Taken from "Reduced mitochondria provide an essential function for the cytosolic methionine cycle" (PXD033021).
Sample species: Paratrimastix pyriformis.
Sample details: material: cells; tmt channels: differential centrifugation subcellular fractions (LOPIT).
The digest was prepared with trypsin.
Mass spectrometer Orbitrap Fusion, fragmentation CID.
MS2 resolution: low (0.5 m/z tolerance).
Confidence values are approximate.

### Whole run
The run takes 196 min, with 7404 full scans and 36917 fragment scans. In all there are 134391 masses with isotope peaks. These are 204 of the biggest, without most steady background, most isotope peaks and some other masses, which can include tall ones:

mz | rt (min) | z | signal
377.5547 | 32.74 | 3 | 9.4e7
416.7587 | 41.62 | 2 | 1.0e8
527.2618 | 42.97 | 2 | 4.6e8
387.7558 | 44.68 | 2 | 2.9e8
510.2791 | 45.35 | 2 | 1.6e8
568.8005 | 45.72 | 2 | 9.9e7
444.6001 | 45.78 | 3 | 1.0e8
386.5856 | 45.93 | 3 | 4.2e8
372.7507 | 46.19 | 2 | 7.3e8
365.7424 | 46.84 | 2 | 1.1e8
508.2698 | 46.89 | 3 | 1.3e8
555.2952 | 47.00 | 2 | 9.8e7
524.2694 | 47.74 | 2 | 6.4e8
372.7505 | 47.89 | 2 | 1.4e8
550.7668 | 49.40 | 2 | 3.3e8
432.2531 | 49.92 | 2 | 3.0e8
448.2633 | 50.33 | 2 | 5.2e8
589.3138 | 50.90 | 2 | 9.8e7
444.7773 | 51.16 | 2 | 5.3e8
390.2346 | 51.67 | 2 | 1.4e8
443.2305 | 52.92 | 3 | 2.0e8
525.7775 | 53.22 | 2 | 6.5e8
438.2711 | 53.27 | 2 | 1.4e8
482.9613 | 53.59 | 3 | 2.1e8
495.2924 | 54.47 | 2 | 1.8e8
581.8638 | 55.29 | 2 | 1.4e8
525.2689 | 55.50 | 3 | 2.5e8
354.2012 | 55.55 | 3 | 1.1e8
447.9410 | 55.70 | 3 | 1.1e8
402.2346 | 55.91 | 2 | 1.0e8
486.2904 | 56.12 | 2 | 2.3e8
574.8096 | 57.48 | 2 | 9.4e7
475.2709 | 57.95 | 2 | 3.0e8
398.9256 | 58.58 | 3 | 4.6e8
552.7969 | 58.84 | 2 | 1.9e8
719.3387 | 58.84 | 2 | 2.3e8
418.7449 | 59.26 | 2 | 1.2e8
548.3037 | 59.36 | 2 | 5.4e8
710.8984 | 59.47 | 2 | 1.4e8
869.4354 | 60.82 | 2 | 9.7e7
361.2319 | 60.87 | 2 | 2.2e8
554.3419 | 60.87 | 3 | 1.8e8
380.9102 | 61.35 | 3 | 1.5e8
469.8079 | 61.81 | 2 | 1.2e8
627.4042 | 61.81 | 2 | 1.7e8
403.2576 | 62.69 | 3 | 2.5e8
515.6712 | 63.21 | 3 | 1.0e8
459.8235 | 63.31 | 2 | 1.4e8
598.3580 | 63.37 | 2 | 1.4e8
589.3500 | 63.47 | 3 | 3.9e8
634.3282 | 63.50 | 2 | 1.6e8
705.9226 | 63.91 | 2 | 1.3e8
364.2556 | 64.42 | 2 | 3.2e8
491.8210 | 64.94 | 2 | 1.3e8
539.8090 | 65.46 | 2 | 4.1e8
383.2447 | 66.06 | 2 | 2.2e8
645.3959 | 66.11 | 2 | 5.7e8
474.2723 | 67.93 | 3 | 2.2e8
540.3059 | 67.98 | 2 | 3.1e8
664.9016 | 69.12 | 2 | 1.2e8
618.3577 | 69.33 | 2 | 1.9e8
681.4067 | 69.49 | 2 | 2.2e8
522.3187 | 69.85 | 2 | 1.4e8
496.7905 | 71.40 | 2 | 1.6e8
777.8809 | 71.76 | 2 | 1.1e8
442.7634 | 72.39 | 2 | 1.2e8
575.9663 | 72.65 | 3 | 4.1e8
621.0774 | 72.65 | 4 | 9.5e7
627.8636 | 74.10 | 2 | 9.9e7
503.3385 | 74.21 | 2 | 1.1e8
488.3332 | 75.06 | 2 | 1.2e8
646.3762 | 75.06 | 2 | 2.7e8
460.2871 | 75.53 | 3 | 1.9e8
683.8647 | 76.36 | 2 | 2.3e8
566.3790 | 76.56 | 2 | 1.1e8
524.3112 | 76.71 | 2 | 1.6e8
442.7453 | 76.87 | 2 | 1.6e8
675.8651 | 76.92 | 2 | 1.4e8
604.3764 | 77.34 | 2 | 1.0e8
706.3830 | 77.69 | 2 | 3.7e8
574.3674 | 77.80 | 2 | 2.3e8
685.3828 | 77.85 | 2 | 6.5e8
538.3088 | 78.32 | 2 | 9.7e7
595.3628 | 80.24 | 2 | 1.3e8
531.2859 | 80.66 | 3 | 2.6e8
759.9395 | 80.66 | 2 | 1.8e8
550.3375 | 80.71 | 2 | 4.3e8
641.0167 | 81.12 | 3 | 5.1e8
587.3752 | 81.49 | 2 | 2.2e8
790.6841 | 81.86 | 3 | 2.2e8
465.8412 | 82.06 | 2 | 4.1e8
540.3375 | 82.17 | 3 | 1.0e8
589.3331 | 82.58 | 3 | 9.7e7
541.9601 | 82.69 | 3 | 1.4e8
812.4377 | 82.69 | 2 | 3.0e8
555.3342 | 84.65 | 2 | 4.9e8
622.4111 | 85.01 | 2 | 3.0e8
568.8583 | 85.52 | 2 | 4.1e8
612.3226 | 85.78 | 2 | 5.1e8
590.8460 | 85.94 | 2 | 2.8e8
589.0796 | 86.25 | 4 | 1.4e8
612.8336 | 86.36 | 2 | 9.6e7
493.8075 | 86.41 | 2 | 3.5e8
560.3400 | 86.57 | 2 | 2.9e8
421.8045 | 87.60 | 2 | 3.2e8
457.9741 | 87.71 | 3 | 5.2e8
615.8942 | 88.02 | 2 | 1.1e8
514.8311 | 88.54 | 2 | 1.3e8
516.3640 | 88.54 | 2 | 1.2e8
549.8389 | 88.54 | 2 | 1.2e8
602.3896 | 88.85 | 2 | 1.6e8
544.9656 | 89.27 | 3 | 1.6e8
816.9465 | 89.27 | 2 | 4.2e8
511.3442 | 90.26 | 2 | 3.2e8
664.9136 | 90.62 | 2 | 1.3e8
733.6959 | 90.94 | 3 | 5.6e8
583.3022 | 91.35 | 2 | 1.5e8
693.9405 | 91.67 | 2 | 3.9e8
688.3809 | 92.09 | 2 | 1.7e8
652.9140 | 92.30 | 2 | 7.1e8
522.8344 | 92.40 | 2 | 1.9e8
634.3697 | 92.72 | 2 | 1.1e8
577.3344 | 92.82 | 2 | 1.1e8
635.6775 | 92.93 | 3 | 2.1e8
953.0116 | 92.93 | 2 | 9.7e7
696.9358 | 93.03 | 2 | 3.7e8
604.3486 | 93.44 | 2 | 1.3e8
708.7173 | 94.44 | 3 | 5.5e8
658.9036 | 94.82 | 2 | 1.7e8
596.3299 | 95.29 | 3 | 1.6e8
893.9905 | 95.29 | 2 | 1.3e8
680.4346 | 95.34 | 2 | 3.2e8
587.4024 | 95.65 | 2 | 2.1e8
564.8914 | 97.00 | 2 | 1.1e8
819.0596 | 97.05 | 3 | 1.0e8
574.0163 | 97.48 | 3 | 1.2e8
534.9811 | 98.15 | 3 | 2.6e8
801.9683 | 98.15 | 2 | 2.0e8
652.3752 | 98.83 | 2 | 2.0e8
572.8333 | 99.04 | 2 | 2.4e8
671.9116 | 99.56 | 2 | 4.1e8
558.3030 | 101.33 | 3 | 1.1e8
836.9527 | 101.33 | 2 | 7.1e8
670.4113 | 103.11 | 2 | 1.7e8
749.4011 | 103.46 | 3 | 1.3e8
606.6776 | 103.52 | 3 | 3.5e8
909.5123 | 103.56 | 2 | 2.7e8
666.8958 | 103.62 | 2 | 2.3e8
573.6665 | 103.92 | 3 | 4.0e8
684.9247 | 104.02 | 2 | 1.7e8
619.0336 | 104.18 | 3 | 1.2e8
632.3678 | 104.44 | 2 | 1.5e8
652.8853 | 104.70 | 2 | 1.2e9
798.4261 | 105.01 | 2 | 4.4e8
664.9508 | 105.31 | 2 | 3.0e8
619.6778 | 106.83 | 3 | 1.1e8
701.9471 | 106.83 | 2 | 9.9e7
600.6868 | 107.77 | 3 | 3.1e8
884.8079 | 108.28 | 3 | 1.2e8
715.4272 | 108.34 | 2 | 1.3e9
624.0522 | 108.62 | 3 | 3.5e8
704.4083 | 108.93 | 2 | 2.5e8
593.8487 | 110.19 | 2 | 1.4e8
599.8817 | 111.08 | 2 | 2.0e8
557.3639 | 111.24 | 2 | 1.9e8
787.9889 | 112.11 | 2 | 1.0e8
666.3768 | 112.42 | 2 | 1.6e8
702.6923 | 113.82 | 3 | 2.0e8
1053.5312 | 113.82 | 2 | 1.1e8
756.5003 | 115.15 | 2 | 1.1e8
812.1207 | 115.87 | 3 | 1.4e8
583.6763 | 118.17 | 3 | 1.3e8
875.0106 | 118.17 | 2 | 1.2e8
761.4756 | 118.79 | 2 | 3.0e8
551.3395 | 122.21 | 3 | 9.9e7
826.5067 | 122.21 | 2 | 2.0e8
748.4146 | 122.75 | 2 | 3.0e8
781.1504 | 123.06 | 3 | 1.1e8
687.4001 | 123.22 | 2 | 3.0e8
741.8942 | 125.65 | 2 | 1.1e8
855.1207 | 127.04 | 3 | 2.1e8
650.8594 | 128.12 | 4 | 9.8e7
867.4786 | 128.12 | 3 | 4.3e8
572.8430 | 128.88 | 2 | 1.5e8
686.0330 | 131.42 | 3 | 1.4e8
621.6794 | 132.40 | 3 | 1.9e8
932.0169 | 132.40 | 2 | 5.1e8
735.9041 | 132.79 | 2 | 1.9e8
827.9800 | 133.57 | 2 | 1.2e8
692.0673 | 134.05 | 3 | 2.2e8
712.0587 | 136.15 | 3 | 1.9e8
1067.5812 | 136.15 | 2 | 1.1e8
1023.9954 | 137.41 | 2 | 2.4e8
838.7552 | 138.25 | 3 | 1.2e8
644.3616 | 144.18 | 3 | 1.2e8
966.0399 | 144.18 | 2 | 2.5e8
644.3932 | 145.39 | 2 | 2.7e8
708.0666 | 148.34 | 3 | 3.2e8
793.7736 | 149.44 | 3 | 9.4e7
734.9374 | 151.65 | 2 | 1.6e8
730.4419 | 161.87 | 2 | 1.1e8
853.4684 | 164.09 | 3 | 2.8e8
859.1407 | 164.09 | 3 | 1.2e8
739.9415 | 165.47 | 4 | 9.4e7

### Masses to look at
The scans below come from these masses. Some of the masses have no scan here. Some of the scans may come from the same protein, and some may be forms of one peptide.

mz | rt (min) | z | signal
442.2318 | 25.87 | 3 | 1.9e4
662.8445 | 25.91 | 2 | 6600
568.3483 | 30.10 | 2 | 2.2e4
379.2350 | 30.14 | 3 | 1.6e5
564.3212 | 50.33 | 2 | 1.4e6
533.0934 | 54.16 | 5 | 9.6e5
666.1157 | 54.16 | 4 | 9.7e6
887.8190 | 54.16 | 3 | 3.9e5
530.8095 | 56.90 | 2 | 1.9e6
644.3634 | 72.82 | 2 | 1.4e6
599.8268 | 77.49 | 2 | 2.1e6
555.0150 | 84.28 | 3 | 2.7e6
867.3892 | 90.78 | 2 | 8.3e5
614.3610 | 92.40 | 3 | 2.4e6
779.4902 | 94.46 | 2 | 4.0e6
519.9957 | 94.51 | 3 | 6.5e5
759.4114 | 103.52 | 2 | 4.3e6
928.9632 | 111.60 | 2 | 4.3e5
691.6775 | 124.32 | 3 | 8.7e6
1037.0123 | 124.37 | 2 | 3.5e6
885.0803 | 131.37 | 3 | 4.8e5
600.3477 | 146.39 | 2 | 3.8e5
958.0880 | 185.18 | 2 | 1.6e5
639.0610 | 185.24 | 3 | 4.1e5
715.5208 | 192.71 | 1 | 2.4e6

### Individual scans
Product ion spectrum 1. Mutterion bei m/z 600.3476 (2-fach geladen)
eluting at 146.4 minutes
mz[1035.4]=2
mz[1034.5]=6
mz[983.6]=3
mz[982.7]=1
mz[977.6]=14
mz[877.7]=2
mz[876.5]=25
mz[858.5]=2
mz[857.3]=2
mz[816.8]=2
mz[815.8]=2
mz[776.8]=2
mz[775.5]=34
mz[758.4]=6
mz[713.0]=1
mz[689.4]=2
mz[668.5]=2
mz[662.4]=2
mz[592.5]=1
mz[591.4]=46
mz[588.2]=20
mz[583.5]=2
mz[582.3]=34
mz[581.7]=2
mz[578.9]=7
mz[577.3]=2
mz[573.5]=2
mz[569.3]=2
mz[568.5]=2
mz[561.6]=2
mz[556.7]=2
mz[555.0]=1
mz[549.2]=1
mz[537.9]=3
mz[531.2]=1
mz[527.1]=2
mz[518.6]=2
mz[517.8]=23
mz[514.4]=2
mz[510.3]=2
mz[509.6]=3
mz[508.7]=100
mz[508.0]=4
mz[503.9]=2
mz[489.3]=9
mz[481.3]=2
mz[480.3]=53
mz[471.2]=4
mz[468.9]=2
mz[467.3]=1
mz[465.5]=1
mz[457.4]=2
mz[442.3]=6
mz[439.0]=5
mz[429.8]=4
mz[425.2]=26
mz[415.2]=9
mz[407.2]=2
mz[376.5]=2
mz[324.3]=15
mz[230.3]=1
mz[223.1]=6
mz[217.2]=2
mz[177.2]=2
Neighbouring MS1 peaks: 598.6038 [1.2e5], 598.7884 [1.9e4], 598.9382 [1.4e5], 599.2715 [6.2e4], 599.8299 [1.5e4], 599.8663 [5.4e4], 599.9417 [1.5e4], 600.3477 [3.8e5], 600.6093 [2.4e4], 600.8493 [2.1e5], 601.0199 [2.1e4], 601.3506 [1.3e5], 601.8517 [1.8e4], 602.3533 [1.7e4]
Fragment ions: y2 at 223.1; y3 at 324.3; y4 at 425.2; y7 at 758.4; b2 at 442.3; b5 at 775.5; b6 at 876.5; b7 at 977.6; b8 at 1034.5; y4-H2O at 407.2; y6-H2O at 577.3; prec-H2O²⁺ at 591.4; b6+i at 877.7; b8+i at 1035.4
Peptide call: [+229.1629]-IVYGITTGF (prob. 99%)
Protein: Histidine ammonia-lyase (PAPYR_117, A0ABQ8UWS1)

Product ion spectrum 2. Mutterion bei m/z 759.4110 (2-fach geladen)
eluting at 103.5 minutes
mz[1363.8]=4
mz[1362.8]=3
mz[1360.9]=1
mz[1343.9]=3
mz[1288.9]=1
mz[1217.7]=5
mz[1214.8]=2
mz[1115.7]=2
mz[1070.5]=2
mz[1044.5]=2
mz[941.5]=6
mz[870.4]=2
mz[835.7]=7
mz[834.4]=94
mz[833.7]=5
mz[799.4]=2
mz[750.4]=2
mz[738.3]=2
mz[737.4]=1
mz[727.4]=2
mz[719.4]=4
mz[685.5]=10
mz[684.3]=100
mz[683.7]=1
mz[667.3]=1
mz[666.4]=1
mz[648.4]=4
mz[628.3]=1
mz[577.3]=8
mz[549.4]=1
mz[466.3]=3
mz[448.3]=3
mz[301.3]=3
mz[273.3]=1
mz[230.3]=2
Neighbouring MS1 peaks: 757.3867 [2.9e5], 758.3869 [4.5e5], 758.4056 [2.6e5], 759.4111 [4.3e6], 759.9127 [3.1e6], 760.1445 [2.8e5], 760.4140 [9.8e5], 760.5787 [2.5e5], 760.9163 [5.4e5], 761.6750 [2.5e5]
Fragment ions: y6 at 684.3; y9 at 941.5; y10 at 1070.5; y11 at 1217.7; b1 at 301.3; b2 at 448.3; b3 at 577.3; b4 at 648.4; b5 at 719.4; b6 at 834.4; b8 at 1044.5; b11 at 1343.9; a3 at 549.4; prec-H2O²⁺ at 750.4; y6+i at 685.5
Peptide call: [+229.1629]-AFEAADPLAVER (prob. 99%)
Protein: Nucleolar protein 10 (PAPYR_9278, A0ABQ8UDI8)

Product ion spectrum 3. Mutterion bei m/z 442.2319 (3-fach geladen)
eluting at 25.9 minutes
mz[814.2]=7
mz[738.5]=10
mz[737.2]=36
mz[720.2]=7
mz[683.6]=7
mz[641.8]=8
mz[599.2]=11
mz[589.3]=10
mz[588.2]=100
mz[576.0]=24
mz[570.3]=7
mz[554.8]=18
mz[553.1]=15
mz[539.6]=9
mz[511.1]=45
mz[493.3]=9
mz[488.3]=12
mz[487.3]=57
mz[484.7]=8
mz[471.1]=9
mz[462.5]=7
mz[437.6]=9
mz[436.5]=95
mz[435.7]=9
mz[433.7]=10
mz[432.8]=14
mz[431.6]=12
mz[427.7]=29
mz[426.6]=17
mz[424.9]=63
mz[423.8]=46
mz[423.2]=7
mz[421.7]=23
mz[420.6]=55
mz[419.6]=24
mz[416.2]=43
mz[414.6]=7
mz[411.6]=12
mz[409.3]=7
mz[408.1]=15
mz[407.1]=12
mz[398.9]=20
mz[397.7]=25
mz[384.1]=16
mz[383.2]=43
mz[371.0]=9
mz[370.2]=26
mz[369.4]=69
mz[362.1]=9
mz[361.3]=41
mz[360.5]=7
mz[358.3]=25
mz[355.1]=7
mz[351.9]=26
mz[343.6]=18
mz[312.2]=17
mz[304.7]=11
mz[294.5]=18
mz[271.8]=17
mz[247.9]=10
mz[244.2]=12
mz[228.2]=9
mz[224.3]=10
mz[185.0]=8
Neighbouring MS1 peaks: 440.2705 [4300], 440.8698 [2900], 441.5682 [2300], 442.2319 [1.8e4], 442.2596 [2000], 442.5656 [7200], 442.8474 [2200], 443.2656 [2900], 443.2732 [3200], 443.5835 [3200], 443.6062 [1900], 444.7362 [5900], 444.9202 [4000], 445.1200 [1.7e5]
Fragment ions: y2 at 312.2; y3 at 383.2; y4 at 511.1; y6 at 737.2; y6²⁺ at 369.4; y7²⁺ at 419.6; b1 at 358.3; b2 at 487.3; b3 at 588.2; b5 at 814.2; b8²⁺ at 576.0; y6-NH3 at 720.2; b3-H2O at 570.3; prec-H2O³⁺ at 436.5; y3+i at 384.1; b2+i at 488.3; b3+i at 589.3
Peptide call: [+229.1629]-QETPEQAHR (prob. 99%)
Protein: Histidine ammonia-lyase (PAPYR_117, A0ABQ8UWS1)

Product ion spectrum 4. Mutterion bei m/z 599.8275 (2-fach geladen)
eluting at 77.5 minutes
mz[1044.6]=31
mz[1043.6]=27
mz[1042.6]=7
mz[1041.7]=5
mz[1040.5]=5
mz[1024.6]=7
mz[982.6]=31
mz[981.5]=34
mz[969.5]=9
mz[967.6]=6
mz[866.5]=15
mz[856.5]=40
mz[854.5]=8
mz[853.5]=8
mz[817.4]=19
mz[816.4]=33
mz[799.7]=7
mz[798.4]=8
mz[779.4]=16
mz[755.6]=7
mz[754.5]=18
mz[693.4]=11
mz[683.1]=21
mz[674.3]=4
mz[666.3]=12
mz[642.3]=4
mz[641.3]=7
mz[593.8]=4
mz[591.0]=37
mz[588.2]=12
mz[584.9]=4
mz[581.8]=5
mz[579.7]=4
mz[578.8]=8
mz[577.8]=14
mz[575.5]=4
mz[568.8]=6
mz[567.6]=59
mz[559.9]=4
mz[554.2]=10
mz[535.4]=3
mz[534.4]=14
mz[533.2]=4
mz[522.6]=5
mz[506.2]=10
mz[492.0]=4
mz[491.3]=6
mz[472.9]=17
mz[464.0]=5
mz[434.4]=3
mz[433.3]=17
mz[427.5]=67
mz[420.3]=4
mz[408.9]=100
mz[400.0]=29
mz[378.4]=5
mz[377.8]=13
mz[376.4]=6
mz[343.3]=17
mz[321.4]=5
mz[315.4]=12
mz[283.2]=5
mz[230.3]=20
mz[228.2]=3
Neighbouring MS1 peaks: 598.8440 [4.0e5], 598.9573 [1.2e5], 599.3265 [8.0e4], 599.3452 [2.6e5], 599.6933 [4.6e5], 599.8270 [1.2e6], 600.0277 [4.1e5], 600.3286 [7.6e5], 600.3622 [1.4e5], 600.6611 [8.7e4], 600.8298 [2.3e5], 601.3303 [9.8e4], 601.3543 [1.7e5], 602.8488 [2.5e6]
Fragment ions: y4 at 420.3; y5 at 533.2; y6 at 693.4; y7 at 856.5; b1 at 343.3; b2 at 506.2; b3 at 666.3; b4 at 779.4; b5 at 866.5; b6 at 967.6; b7 at 1024.6; a1 at 315.4; prec-H2O²⁺ at 591.0
Peptide call: [+229.1629]-IYC[+57.0215]LSTGR (prob. 99%)
Protein: Nucleolar protein 10 (PAPYR_9278, A0ABQ8UDI8)

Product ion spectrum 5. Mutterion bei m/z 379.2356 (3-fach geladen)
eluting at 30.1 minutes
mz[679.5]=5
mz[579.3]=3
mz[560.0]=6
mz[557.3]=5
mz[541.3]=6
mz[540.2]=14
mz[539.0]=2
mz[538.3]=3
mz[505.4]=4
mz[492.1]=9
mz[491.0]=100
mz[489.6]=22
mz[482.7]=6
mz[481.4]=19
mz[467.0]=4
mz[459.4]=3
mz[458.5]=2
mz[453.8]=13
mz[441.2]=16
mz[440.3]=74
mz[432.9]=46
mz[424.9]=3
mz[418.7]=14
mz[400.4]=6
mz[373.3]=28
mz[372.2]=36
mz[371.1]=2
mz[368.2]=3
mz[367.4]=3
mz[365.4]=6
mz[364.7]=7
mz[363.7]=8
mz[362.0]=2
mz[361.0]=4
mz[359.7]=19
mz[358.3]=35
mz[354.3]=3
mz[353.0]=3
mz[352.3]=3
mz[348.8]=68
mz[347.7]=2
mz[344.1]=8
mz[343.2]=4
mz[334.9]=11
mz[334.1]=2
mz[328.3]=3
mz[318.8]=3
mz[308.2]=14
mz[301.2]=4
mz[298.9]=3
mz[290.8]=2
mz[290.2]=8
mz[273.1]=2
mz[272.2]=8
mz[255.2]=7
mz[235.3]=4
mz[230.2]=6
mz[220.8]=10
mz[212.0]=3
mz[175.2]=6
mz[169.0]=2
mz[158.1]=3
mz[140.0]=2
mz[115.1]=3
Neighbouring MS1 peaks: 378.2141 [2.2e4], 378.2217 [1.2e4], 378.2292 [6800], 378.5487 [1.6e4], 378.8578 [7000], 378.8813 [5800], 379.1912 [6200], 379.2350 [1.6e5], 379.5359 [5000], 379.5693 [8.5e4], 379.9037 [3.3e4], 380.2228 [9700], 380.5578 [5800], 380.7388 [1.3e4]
Fragment ions: y1 at 175.2; y2 at 272.2; y3 at 343.2; y4 at 440.3; y4²⁺ at 220.8; y8²⁺ at 418.7; b1 at 301.2; b2 at 372.2; b4 at 540.2; b5²⁺ at 348.8; b7²⁺ at 432.9; b8²⁺ at 481.4; b4+i at 541.3
Peptide call: [+229.1629]-AAPARPAPR (prob. 99%)
Protein: Nucleolar protein 10 (PAPYR_9278, A0ABQ8UDI8)

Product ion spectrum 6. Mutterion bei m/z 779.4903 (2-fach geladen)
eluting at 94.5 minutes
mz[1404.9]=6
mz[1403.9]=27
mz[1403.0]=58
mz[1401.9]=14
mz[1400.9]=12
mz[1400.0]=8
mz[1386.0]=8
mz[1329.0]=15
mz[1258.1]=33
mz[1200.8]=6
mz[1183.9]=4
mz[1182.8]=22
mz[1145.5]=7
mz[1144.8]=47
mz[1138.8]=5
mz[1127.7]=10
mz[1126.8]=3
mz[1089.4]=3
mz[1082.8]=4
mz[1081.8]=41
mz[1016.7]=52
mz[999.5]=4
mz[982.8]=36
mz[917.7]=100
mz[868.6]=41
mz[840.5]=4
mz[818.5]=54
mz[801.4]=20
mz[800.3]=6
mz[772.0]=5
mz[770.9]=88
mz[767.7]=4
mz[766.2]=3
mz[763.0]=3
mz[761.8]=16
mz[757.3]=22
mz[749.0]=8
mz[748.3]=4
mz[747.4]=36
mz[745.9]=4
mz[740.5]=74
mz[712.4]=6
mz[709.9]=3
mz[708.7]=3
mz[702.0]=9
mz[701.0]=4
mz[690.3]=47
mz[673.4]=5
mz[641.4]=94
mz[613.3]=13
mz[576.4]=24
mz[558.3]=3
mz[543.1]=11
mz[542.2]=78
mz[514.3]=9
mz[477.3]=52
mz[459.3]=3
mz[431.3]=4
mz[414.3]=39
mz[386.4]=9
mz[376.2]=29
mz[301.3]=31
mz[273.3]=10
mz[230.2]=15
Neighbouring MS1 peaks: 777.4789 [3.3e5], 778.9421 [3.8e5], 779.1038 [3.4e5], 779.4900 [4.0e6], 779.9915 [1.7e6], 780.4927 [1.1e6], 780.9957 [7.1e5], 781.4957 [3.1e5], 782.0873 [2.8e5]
Fragment ions: y1 at 376.2; y2 at 477.3; y3 at 576.4; y4 at 690.3; y5 at 818.5; y6 at 917.7; y7 at 1016.7; y8 at 1144.8; y9 at 1258.1; b1 at 301.3; b2 at 414.3; b3 at 542.2; b4 at 641.4; b5 at 740.5; b6 at 868.6; b7 at 982.8; b8 at 1081.8; b9 at 1182.8; y4-NH3 at 673.4; y5-NH3 at 801.4; y7-NH3 at 999.5; y8-H2O at 1126.8; y8-NH3 at 1127.7; a1 at 273.3; a2 at 386.4; a3 at 514.3; a4 at 613.3; a6 at 840.5; prec-H2O²⁺ at 770.9; b3+i at 543.1; b8+i at 1082.8; b9+i at 1183.9
Peptide call: [+229.1629]-ALQVVQNVTK[+229.1629] (prob. 99%)
Protein: Histidine ammonia-lyase (PAPYR_117, A0ABQ8UWS1)

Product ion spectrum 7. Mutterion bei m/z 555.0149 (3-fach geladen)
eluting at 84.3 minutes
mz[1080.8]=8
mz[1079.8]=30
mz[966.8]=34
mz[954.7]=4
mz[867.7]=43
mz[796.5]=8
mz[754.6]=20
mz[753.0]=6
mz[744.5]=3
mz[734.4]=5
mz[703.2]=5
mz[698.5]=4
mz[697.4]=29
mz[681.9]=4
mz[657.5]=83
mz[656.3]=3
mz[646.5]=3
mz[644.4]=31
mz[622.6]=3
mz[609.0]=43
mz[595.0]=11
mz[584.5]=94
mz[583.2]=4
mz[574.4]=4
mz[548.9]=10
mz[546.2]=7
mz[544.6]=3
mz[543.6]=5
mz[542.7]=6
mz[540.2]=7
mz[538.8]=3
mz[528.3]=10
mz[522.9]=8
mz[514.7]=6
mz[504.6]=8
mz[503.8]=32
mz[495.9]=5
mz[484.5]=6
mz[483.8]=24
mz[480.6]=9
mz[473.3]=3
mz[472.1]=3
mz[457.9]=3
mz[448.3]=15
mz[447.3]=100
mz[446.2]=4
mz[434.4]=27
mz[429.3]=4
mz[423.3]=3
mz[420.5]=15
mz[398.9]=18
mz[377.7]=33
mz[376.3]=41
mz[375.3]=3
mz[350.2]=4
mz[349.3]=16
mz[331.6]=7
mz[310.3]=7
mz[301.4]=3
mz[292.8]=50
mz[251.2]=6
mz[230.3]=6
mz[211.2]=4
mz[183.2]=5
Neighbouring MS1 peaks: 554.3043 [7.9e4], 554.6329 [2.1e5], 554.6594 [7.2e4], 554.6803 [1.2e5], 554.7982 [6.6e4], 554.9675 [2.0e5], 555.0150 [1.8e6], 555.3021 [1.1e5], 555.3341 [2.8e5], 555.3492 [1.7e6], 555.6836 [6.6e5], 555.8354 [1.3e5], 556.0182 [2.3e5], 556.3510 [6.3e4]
Fragment ions: y1 at 376.3; y2 at 447.3; y3 at 584.5; y3²⁺ at 292.8; y4 at 697.4; y4²⁺ at 349.3; y5 at 796.5; y5²⁺ at 398.9; y7²⁺ at 503.8; y10²⁺ at 646.5; y11²⁺ at 681.9; b1 at 301.4; b3 at 429.3; b4 at 528.3; b5 at 657.5; b6 at 754.6; b6²⁺ at 377.7; b7 at 867.7; b7²⁺ at 434.4; b8 at 966.8; b8²⁺ at 483.8; b9 at 1079.8; b10²⁺ at 609.0; b11²⁺ at 644.4; y2+i at 448.3; y4+i at 698.5; b9+i at 1080.8
Peptide call: [+229.1629]-AAGVEPIVLHAK[+229.1629] (prob. 99%)
Protein: Histidine ammonia-lyase (PAPYR_117, A0ABQ8UWS1)

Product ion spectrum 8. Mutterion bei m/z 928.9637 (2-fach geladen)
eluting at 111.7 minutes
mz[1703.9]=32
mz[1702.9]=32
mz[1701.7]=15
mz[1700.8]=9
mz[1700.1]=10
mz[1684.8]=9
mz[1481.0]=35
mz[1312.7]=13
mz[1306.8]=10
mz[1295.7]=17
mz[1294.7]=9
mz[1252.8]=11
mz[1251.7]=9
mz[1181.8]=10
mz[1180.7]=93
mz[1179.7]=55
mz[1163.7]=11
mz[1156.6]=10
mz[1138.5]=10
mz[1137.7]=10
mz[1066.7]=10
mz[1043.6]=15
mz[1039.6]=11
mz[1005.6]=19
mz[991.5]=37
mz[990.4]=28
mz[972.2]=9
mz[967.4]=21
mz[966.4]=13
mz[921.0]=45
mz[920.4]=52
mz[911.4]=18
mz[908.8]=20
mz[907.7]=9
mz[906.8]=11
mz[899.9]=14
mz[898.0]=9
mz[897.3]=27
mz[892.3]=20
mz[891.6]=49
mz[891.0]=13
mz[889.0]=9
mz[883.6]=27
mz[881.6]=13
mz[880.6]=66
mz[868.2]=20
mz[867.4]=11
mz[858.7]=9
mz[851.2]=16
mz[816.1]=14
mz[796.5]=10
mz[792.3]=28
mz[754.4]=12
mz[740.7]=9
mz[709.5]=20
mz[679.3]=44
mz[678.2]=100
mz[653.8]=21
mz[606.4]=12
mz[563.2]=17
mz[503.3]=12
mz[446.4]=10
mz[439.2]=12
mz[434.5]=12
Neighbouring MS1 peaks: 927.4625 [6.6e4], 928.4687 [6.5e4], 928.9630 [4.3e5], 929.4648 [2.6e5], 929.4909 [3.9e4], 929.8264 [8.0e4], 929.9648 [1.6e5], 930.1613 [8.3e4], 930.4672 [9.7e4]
Fragment ions: y5 at 606.4; y7 at 867.4; y8 at 966.4; y10 at 1179.7; y11 at 1294.7; b3 at 563.2; b4 at 678.2; b5 at 792.3; b6 at 891.6; b7 at 990.4; b8 at 1137.7; b9 at 1251.7; prec-H2O²⁺ at 920.4; b4+i at 679.3
Peptide call: [+229.1629]-GFEDNVVFNSC[+57.0215]LAR (prob. 99%)
Protein: Histidine ammonia-lyase (PAPYR_117, A0ABQ8UWS1)

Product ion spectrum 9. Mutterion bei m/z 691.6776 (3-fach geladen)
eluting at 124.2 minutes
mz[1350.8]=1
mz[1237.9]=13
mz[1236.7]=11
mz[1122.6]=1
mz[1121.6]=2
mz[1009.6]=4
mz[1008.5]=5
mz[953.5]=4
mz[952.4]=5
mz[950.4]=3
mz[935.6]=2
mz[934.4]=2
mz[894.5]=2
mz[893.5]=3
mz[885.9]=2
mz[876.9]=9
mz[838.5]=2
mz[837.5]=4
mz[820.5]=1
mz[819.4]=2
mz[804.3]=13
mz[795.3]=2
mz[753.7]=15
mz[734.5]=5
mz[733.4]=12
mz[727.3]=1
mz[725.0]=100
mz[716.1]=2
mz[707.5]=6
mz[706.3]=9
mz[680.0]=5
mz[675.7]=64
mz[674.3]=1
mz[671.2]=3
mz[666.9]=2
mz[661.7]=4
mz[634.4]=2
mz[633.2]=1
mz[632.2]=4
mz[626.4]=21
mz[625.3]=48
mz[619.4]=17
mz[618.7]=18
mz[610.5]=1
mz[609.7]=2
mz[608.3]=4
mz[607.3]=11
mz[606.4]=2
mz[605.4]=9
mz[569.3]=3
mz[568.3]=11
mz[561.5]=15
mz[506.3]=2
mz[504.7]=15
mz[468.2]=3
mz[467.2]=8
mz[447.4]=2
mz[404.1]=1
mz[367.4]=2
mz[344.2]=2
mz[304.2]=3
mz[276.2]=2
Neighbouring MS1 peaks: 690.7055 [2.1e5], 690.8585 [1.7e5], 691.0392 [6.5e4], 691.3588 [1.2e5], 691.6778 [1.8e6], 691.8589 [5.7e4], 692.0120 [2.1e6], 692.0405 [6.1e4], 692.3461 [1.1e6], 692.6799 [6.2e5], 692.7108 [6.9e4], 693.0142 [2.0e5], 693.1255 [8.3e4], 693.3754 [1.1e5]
Fragment ions: y2 at 304.2; y3 at 467.2; y4 at 568.3; y5 at 625.3; y7 at 837.5; y8 at 952.4; b3 at 605.4; b4 at 733.4; b5 at 893.5; b6 at 1008.5; b6²⁺ at 504.7; b7 at 1121.6; b7²⁺ at 561.5; b8 at 1236.7; b8²⁺ at 618.7; b9²⁺ at 675.7; b10²⁺ at 725.0; b11²⁺ at 753.7; b12²⁺ at 804.3; b14²⁺ at 950.4; y5-H2O at 607.3; y6-H2O at 706.3; y8-H2O at 934.4; y11-H2O²⁺ at 661.7; b13-H2O²⁺ or b13-NH3²⁺ at 876.9; y3+i at 468.2; y4+i at 569.3; b3+i at 606.4; y5+i at 626.4; b4+i at 734.5; y7+i at 838.5; b5+i at 894.5; y8+i at 953.5; b6+i at 1009.6; b7+i at 1122.6
Peptide call: [+229.1629]-EFVQC[+57.0215]DLDIVGTYER (prob. 99%)
Protein: Histidine ammonia-lyase (PAPYR_117, A0ABQ8UWS1)

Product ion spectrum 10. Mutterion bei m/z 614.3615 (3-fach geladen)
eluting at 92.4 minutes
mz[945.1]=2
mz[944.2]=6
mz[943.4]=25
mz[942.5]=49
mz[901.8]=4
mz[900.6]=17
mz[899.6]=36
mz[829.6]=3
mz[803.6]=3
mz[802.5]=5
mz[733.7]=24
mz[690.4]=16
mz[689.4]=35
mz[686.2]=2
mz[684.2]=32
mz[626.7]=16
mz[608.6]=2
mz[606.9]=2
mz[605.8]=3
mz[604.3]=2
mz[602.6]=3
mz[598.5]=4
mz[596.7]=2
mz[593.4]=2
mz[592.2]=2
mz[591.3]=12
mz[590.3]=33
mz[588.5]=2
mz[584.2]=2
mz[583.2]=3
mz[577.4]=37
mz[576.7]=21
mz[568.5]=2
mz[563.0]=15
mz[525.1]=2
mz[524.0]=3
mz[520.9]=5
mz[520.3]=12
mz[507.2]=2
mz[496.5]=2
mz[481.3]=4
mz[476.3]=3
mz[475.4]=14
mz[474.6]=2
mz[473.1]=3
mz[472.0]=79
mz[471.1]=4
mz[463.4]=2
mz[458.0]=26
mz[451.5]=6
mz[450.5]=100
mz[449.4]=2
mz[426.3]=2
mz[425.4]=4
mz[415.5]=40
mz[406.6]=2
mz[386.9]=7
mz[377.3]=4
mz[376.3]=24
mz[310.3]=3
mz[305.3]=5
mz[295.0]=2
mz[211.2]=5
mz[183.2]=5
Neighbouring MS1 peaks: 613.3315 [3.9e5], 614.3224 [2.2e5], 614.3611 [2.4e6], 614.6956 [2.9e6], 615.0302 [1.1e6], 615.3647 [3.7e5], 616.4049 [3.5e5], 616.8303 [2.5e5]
Fragment ions: y1 at 376.3; y2 at 475.4; y3 at 590.3; y4 at 689.4; y5 at 802.5; y6 at 899.6; y6²⁺ at 450.5; b2 at 481.3; b3²⁺ at 305.3; b4²⁺ at 386.9; b5²⁺ at 415.5; b6 at 942.5; b6²⁺ at 472.0; b7²⁺ at 520.3; b8²⁺ at 576.7; b9²⁺ at 626.7; b10²⁺ at 684.2; b11²⁺ at 733.7; y1+i at 377.3; y2+i at 476.3; y4+i at 690.4; y5+i at 803.6; y6+i at 900.6; b6+i at 943.4
Peptide call: [+229.1629]-NHQYGLPIVDVK[+229.1629] (prob. 99%)
Protein: Nucleolar protein 10 (PAPYR_9278, A0ABQ8UDI8)

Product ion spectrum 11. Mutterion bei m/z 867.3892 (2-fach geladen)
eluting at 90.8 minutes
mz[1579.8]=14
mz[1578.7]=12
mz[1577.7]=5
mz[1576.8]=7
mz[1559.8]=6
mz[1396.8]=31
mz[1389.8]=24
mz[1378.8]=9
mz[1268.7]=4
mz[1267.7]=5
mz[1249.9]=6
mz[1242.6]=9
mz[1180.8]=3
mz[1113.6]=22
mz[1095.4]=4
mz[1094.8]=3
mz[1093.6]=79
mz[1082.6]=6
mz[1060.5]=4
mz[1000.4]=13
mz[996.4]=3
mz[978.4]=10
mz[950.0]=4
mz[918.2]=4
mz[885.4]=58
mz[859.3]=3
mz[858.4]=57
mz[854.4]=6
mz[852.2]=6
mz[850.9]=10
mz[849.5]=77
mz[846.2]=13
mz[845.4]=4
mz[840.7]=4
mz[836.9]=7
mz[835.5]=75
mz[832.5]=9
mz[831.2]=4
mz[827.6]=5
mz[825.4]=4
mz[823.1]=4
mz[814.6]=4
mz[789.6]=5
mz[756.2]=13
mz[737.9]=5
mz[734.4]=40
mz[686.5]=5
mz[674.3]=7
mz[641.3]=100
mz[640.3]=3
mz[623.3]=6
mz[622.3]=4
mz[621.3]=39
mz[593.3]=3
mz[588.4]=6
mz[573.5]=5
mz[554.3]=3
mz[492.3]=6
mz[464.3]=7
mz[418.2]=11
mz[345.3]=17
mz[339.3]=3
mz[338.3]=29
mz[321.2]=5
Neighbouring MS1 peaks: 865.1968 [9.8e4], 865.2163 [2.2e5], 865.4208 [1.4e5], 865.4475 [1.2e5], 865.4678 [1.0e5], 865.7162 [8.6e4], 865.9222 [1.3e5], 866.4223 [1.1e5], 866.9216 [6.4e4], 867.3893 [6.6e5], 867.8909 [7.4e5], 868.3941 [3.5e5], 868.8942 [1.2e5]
Fragment ions: y2 at 338.3; y4 at 554.3; y5 at 641.3; y6 at 756.2; y7 at 885.4; y8 at 1000.4; y9 at 1113.6; y10 at 1242.6; y11 at 1389.8; b1 at 345.3; b2 at 492.3; b3 at 621.3; b4 at 734.4; b5 at 849.5; b6 at 978.4; b7 at 1093.6; b8 at 1180.8; b9 at 1267.7; b10 at 1396.8; b11 at 1559.8; y2-NH3 at 321.2; y5-H2O at 623.3; y9-H2O at 1095.4; b10-H2O at 1378.8; a2 at 464.3; a3 at 593.3; prec-H2O²⁺ at 858.4; b3+i at 622.3; b7+i at 1094.8; b9+i at 1268.7
Peptide call: [+229.1629]-DFEIDEDSSEYR (prob. 99%)
Protein: Nucleolar protein 10 (PAPYR_9278, A0ABQ8UDI8)

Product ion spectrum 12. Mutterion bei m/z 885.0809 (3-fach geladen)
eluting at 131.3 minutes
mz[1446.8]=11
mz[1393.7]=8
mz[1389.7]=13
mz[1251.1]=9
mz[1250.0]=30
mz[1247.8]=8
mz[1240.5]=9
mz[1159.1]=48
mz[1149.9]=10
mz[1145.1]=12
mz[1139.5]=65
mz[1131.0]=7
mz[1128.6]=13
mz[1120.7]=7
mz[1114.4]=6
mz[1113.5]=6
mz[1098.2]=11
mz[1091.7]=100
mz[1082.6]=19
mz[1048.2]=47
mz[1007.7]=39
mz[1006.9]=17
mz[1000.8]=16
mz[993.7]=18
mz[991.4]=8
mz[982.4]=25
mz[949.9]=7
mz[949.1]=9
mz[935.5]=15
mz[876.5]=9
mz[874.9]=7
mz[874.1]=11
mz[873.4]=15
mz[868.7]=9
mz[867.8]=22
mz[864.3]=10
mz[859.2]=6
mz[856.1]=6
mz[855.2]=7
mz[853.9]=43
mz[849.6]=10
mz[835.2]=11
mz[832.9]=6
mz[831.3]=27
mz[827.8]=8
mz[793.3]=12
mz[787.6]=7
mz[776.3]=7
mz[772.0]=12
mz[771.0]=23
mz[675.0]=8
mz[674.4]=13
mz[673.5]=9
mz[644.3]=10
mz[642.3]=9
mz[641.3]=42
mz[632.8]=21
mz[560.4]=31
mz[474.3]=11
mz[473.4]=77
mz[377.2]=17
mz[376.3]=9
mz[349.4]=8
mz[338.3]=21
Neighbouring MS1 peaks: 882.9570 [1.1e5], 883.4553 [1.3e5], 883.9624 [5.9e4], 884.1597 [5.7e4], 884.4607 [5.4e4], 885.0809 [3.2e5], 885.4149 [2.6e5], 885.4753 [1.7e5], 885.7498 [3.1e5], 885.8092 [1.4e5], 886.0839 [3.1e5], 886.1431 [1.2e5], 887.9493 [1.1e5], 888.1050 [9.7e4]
Against scan 11, this peptide measures about 919.46 Da heavier. Shared peaks include scan 11's y2, y5, y9 and y11.
Fragment ions: y2 at 338.3; y5 at 641.3; y9 at 1113.5; y11 at 1389.7; y13²⁺ at 831.3; b1 at 377.2; b4 at 644.3; b7 at 993.7; b9²⁺ at 632.8; b11²⁺ at 771.0; b12²⁺ at 827.8; b14²⁺ at 949.9; b15²⁺ at 1006.9; b19²⁺ at 1240.5; y8-H2O at 982.4; b9-NH3 at 1247.8; b10-H2O at 1393.7; a1 at 349.4; b8 or b18-H2O²⁺ at 1149.9; y5+i at 642.3
Peptide call: [+229.1629]-FPGLFSDRDFEIDEDSSEYR (prob. 99%)
Protein: Nucleolar protein 10 (PAPYR_9278, A0ABQ8UDI8)

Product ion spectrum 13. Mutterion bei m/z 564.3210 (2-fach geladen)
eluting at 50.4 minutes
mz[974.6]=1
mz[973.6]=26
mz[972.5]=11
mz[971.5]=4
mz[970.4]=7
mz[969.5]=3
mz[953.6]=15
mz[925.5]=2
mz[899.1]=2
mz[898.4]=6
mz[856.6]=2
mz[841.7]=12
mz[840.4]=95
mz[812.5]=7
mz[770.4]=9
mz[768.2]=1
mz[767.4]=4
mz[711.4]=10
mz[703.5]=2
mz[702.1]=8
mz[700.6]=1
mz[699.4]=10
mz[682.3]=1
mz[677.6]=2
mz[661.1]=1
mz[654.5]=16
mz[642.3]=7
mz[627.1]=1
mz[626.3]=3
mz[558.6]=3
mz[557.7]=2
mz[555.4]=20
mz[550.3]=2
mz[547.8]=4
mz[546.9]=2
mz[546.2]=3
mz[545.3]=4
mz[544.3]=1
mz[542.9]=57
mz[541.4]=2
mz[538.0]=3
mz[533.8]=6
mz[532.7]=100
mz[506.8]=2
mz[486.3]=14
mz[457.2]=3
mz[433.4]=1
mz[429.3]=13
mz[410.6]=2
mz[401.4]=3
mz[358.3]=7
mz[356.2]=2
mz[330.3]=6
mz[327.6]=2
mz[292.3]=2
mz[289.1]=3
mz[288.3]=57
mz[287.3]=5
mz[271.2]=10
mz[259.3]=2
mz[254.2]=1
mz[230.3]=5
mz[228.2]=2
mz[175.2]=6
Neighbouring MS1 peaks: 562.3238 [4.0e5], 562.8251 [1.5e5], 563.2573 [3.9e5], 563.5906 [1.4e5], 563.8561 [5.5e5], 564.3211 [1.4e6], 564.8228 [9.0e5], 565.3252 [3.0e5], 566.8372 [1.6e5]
Fragment ions: y1 at 175.2; y2 at 288.3; y5 at 545.3; y6 at 642.3; y7 at 699.4; y8 at 770.4; y9 at 841.7; b1 at 287.3; b2 at 358.3; b3 at 429.3; b4 at 486.3; b6 at 654.5; b7 at 711.4; b8 at 840.4; b9 at 953.6; y2-NH3 at 271.2; y4-NH3 at 457.2; a2 at 330.3; a6 at 626.3; a8 at 812.5
Peptide call: [+229.1629]-GAAGPAGELR (prob. 99%)
Protein: Nucleolar protein 10 (PAPYR_9278, A0ABQ8UDI8)

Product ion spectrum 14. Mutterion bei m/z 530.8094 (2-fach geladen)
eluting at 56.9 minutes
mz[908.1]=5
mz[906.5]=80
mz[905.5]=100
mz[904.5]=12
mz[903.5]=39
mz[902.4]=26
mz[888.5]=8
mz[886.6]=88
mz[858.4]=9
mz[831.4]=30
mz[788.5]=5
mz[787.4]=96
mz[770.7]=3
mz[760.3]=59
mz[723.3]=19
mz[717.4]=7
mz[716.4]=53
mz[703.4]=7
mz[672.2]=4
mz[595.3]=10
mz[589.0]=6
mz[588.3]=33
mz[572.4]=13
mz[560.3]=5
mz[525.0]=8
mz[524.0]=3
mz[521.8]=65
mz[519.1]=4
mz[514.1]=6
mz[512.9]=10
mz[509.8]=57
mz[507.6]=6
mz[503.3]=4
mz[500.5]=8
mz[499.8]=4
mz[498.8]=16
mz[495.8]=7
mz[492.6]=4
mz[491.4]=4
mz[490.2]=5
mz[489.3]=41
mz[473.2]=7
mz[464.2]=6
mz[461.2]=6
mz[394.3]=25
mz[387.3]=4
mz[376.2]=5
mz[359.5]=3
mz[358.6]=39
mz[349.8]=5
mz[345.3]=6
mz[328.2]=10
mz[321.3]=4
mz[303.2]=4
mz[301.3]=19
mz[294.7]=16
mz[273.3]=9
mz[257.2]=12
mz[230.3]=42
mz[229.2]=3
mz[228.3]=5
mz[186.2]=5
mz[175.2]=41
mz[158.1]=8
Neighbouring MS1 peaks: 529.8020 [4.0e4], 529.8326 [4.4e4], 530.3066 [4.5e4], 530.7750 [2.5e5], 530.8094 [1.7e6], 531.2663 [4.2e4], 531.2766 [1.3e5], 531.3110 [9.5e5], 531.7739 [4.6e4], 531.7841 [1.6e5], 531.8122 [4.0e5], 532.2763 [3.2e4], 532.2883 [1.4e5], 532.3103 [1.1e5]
Fragment ions: y1 at 175.2; y3 at 345.3; y5 at 572.4; y6 at 703.4; y7 at 760.3; b1 at 301.3; b3 at 489.3; b4 at 588.3; b5 at 716.4; b6 at 787.4; b7 at 886.6; y1-NH3 at 158.1; y2-NH3 at 257.2; y3-NH3 at 328.2; a1 at 273.3; a3 at 461.2; prec-H2O²⁺ at 521.8; b3+i at 490.2; b5+i at 717.4; b6+i at 788.5
Peptide call: [+229.1629]-AGMVQAVR (prob. 99%)
Protein: Histidine ammonia-lyase (PAPYR_117, A0ABQ8UWS1)

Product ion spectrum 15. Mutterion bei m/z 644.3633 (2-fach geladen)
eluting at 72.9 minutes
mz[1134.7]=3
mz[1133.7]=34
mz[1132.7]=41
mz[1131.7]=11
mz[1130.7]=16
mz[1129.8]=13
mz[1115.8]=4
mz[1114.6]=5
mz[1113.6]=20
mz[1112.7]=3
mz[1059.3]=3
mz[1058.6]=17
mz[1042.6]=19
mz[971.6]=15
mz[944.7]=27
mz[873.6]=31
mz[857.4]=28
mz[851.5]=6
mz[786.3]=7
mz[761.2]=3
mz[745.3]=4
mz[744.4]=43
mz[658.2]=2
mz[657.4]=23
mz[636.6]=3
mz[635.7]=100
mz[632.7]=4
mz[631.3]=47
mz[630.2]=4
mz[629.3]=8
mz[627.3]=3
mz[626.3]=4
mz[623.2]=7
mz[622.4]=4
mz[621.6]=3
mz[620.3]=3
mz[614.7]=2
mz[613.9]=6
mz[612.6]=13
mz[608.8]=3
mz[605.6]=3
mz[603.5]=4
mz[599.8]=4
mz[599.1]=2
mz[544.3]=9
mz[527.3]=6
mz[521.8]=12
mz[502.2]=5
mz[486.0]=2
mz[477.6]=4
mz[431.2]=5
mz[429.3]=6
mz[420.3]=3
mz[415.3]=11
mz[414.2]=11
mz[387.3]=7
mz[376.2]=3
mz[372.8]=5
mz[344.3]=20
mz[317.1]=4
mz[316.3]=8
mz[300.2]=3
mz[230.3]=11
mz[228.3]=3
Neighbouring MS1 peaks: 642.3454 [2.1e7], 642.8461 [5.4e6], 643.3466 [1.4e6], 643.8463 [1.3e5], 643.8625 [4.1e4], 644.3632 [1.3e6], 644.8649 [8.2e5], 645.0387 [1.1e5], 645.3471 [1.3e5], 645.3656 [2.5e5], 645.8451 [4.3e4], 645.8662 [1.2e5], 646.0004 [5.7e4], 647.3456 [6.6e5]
Fragment ions: y4 at 431.2; y5 at 544.3; y6 at 657.4; y8 at 873.6; y9 at 944.7; b1 at 344.3; b2 at 415.3; b3 at 502.2; b4 at 631.3; b5 at 744.4; b6 at 857.4; b7 at 971.6; b8 at 1042.6; b9 at 1113.6; y3-NH3 at 300.2; y4-NH3 at 414.2; y5-NH3 at 527.3; a1 at 316.3; a2 at 387.3; prec-H2O²⁺ at 635.7; y6+i at 658.2; b5+i at 745.3; b9+i at 1114.6
Peptide call: [+229.1629]-NASEIINAAR (prob. 99%)
Protein: carnosine N-methyltransferase (PAPYR_9280, A0ABQ8UEG2)

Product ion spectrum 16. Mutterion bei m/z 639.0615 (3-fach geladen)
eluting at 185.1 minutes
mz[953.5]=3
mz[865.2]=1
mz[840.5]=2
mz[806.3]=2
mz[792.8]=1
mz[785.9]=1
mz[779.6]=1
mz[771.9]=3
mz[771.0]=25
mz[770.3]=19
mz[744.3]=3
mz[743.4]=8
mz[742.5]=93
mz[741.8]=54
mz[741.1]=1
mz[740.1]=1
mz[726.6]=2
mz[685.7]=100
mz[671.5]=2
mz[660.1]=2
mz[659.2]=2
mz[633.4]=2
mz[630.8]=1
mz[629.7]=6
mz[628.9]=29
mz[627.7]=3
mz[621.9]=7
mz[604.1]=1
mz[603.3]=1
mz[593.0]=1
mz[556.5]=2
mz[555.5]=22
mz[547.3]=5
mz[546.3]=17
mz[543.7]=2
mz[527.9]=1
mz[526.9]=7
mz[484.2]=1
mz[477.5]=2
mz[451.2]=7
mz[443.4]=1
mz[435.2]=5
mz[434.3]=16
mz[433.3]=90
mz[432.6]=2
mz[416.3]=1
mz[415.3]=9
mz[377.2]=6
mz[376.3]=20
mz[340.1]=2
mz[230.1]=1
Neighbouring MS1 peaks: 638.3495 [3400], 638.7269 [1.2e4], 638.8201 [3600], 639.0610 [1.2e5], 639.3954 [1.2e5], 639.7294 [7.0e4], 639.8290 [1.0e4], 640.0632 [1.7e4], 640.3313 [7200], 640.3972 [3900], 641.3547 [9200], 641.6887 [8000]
Fragment ions: y1 at 376.3; y2 at 433.3; y3 at 546.3; b6 at 840.5; b7 at 953.5; b7²⁺ at 477.5; b8²⁺ at 526.9; b10²⁺ at 628.9; b11²⁺ at 685.7; b12²⁺ at 741.8; y2-H2O at 415.3; b9²⁺ or b3 at 555.5; y13-H2O²⁺ or b13²⁺ at 770.3; prec-H2O³⁺ at 633.4; y1+i at 377.2; y2-H2O+i at 416.3; y2+i at 434.3; y3+i at 547.3
Peptide call: [+229.1629]-EPVADVLVGFLLGK[+229.1629] (prob. 99%)
Protein: Histidine ammonia-lyase (PAPYR_117, A0ABQ8UWS1)

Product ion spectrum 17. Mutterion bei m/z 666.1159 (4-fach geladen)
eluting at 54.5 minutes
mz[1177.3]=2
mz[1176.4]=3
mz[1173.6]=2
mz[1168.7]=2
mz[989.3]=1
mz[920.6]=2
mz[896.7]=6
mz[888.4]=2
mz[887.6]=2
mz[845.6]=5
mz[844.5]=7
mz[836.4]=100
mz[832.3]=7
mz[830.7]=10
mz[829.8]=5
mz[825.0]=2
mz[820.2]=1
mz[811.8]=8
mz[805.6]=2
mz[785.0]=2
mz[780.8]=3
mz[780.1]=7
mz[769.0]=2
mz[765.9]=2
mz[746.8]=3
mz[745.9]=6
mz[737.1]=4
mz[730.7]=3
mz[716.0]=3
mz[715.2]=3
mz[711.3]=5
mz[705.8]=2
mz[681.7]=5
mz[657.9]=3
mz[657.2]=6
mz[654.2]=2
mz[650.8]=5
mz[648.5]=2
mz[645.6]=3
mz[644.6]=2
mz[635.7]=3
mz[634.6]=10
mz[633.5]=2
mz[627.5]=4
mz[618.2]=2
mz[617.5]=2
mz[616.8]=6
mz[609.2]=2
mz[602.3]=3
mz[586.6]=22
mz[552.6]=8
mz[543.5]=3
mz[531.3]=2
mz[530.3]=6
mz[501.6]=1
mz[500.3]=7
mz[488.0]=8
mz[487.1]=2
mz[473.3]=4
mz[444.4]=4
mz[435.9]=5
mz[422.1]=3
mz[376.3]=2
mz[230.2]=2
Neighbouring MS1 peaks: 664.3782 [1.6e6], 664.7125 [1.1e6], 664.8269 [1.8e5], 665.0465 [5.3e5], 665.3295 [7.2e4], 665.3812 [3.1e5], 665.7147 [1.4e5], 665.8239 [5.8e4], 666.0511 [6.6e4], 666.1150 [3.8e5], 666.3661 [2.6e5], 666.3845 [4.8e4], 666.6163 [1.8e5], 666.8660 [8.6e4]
Fragment ions: y2 at 473.3; y3 at 530.3; y4²⁺ at 444.4; y5²⁺ at 488.0; y8²⁺ at 681.7; y9²⁺ at 745.9; y12²⁺ at 896.7; b5²⁺ at 500.3; b7²⁺ at 586.6; b8²⁺ at 650.8; b10²⁺ at 780.1; b11²⁺ at 844.5; b2-NH3 at 627.5; b11-NH3²⁺ at 836.4; y3+i at 531.3
Peptide call: [+229.1629]-K[+229.1629]GPEEGDEEEESK[+229.1629]GPK[+229.1629] (prob. 99%)
Protein: Histidine ammonia-lyase (PAPYR_117, A0ABQ8UWS1)

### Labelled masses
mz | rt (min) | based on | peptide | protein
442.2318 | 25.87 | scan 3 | [+229.1629]-QETPEQAHR | Histidine ammonia-lyase (A0ABQ8UWS1)
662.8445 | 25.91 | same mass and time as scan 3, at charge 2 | [+229.1629]-QETPEQAHR | Histidine ammonia-lyase (A0ABQ8UWS1)
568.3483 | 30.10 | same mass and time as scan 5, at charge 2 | [+229.1629]-AAPARPAPR | Nucleolar protein 10 (A0ABQ8UDI8)
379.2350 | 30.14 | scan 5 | [+229.1629]-AAPARPAPR | Nucleolar protein 10 (A0ABQ8UDI8)
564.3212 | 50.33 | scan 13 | [+229.1629]-GAAGPAGELR | Nucleolar protein 10 (A0ABQ8UDI8)
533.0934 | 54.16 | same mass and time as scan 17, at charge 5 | [+229.1629]-K[+229.1629]GPEEGDEEEESK[+229.1629]GPK[+229.1629] | Histidine ammonia-lyase (A0ABQ8UWS1)
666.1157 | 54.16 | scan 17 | [+229.1629]-K[+229.1629]GPEEGDEEEESK[+229.1629]GPK[+229.1629] | Histidine ammonia-lyase (A0ABQ8UWS1)
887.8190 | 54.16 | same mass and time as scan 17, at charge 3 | [+229.1629]-K[+229.1629]GPEEGDEEEESK[+229.1629]GPK[+229.1629] | Histidine ammonia-lyase (A0ABQ8UWS1)
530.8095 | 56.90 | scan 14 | [+229.1629]-AGMVQAVR | Histidine ammonia-lyase (A0ABQ8UWS1)
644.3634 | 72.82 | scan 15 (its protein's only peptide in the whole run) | [+229.1629]-NASEIINAAR | carnosine N-methyltransferase (A0ABQ8UEG2) (rests on one peptide)
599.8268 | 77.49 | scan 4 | [+229.1629]-IYC[+57.0215]LSTGR | Nucleolar protein 10 (A0ABQ8UDI8)
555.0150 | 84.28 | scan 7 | [+229.1629]-AAGVEPIVLHAK[+229.1629] | Histidine ammonia-lyase (A0ABQ8UWS1)
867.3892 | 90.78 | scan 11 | [+229.1629]-DFEIDEDSSEYR | Nucleolar protein 10 (A0ABQ8UDI8)
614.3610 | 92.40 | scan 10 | [+229.1629]-NHQYGLPIVDVK[+229.1629] | Nucleolar protein 10 (A0ABQ8UDI8)
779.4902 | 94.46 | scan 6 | [+229.1629]-ALQVVQNVTK[+229.1629] | Histidine ammonia-lyase (A0ABQ8UWS1)
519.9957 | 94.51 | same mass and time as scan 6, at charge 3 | [+229.1629]-ALQVVQNVTK[+229.1629] | Histidine ammonia-lyase (A0ABQ8UWS1)
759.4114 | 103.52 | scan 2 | [+229.1629]-AFEAADPLAVER | Nucleolar protein 10 (A0ABQ8UDI8)
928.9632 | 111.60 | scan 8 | [+229.1629]-GFEDNVVFNSC[+57.0215]LAR | Histidine ammonia-lyase (A0ABQ8UWS1)
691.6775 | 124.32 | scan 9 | [+229.1629]-EFVQC[+57.0215]DLDIVGTYER | Histidine ammonia-lyase (A0ABQ8UWS1)
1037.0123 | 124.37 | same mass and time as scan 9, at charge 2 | [+229.1629]-EFVQC[+57.0215]DLDIVGTYER | Histidine ammonia-lyase (A0ABQ8UWS1)
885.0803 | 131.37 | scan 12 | [+229.1629]-FPGLFSDRDFEIDEDSSEYR | Nucleolar protein 10 (A0ABQ8UDI8)
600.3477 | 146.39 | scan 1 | [+229.1629]-IVYGITTGF | Histidine ammonia-lyase (A0ABQ8UWS1)
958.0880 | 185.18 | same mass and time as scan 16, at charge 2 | [+229.1629]-EPVADVLVGFLLGK[+229.1629] | Histidine ammonia-lyase (A0ABQ8UWS1)
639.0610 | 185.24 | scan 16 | [+229.1629]-EPVADVLVGFLLGK[+229.1629] | Histidine ammonia-lyase (A0ABQ8UWS1)
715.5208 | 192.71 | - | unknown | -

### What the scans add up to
- Scans 1, 3, 6, 7, 8, 9, 14, 16 and 17: 9 peptides of Histidine ammonia-lyase (PAPYR_117, A0ABQ8UWS1). These scans cover residues 58-66, 186-197, 427-436, 571-586, 704-718, 850-863, 933-955 and 1028-1035 of its 1063 residues.
- Scans 2, 4, 5, 10, 11, 12 and 13: 7 peptides of Nucleolar protein 10 (PAPYR_9278, A0ABQ8UDI8). These scans cover residues 3-10, 268-279, 412-423, 687-706, 851-859 and 911-920 of its 1216 residues.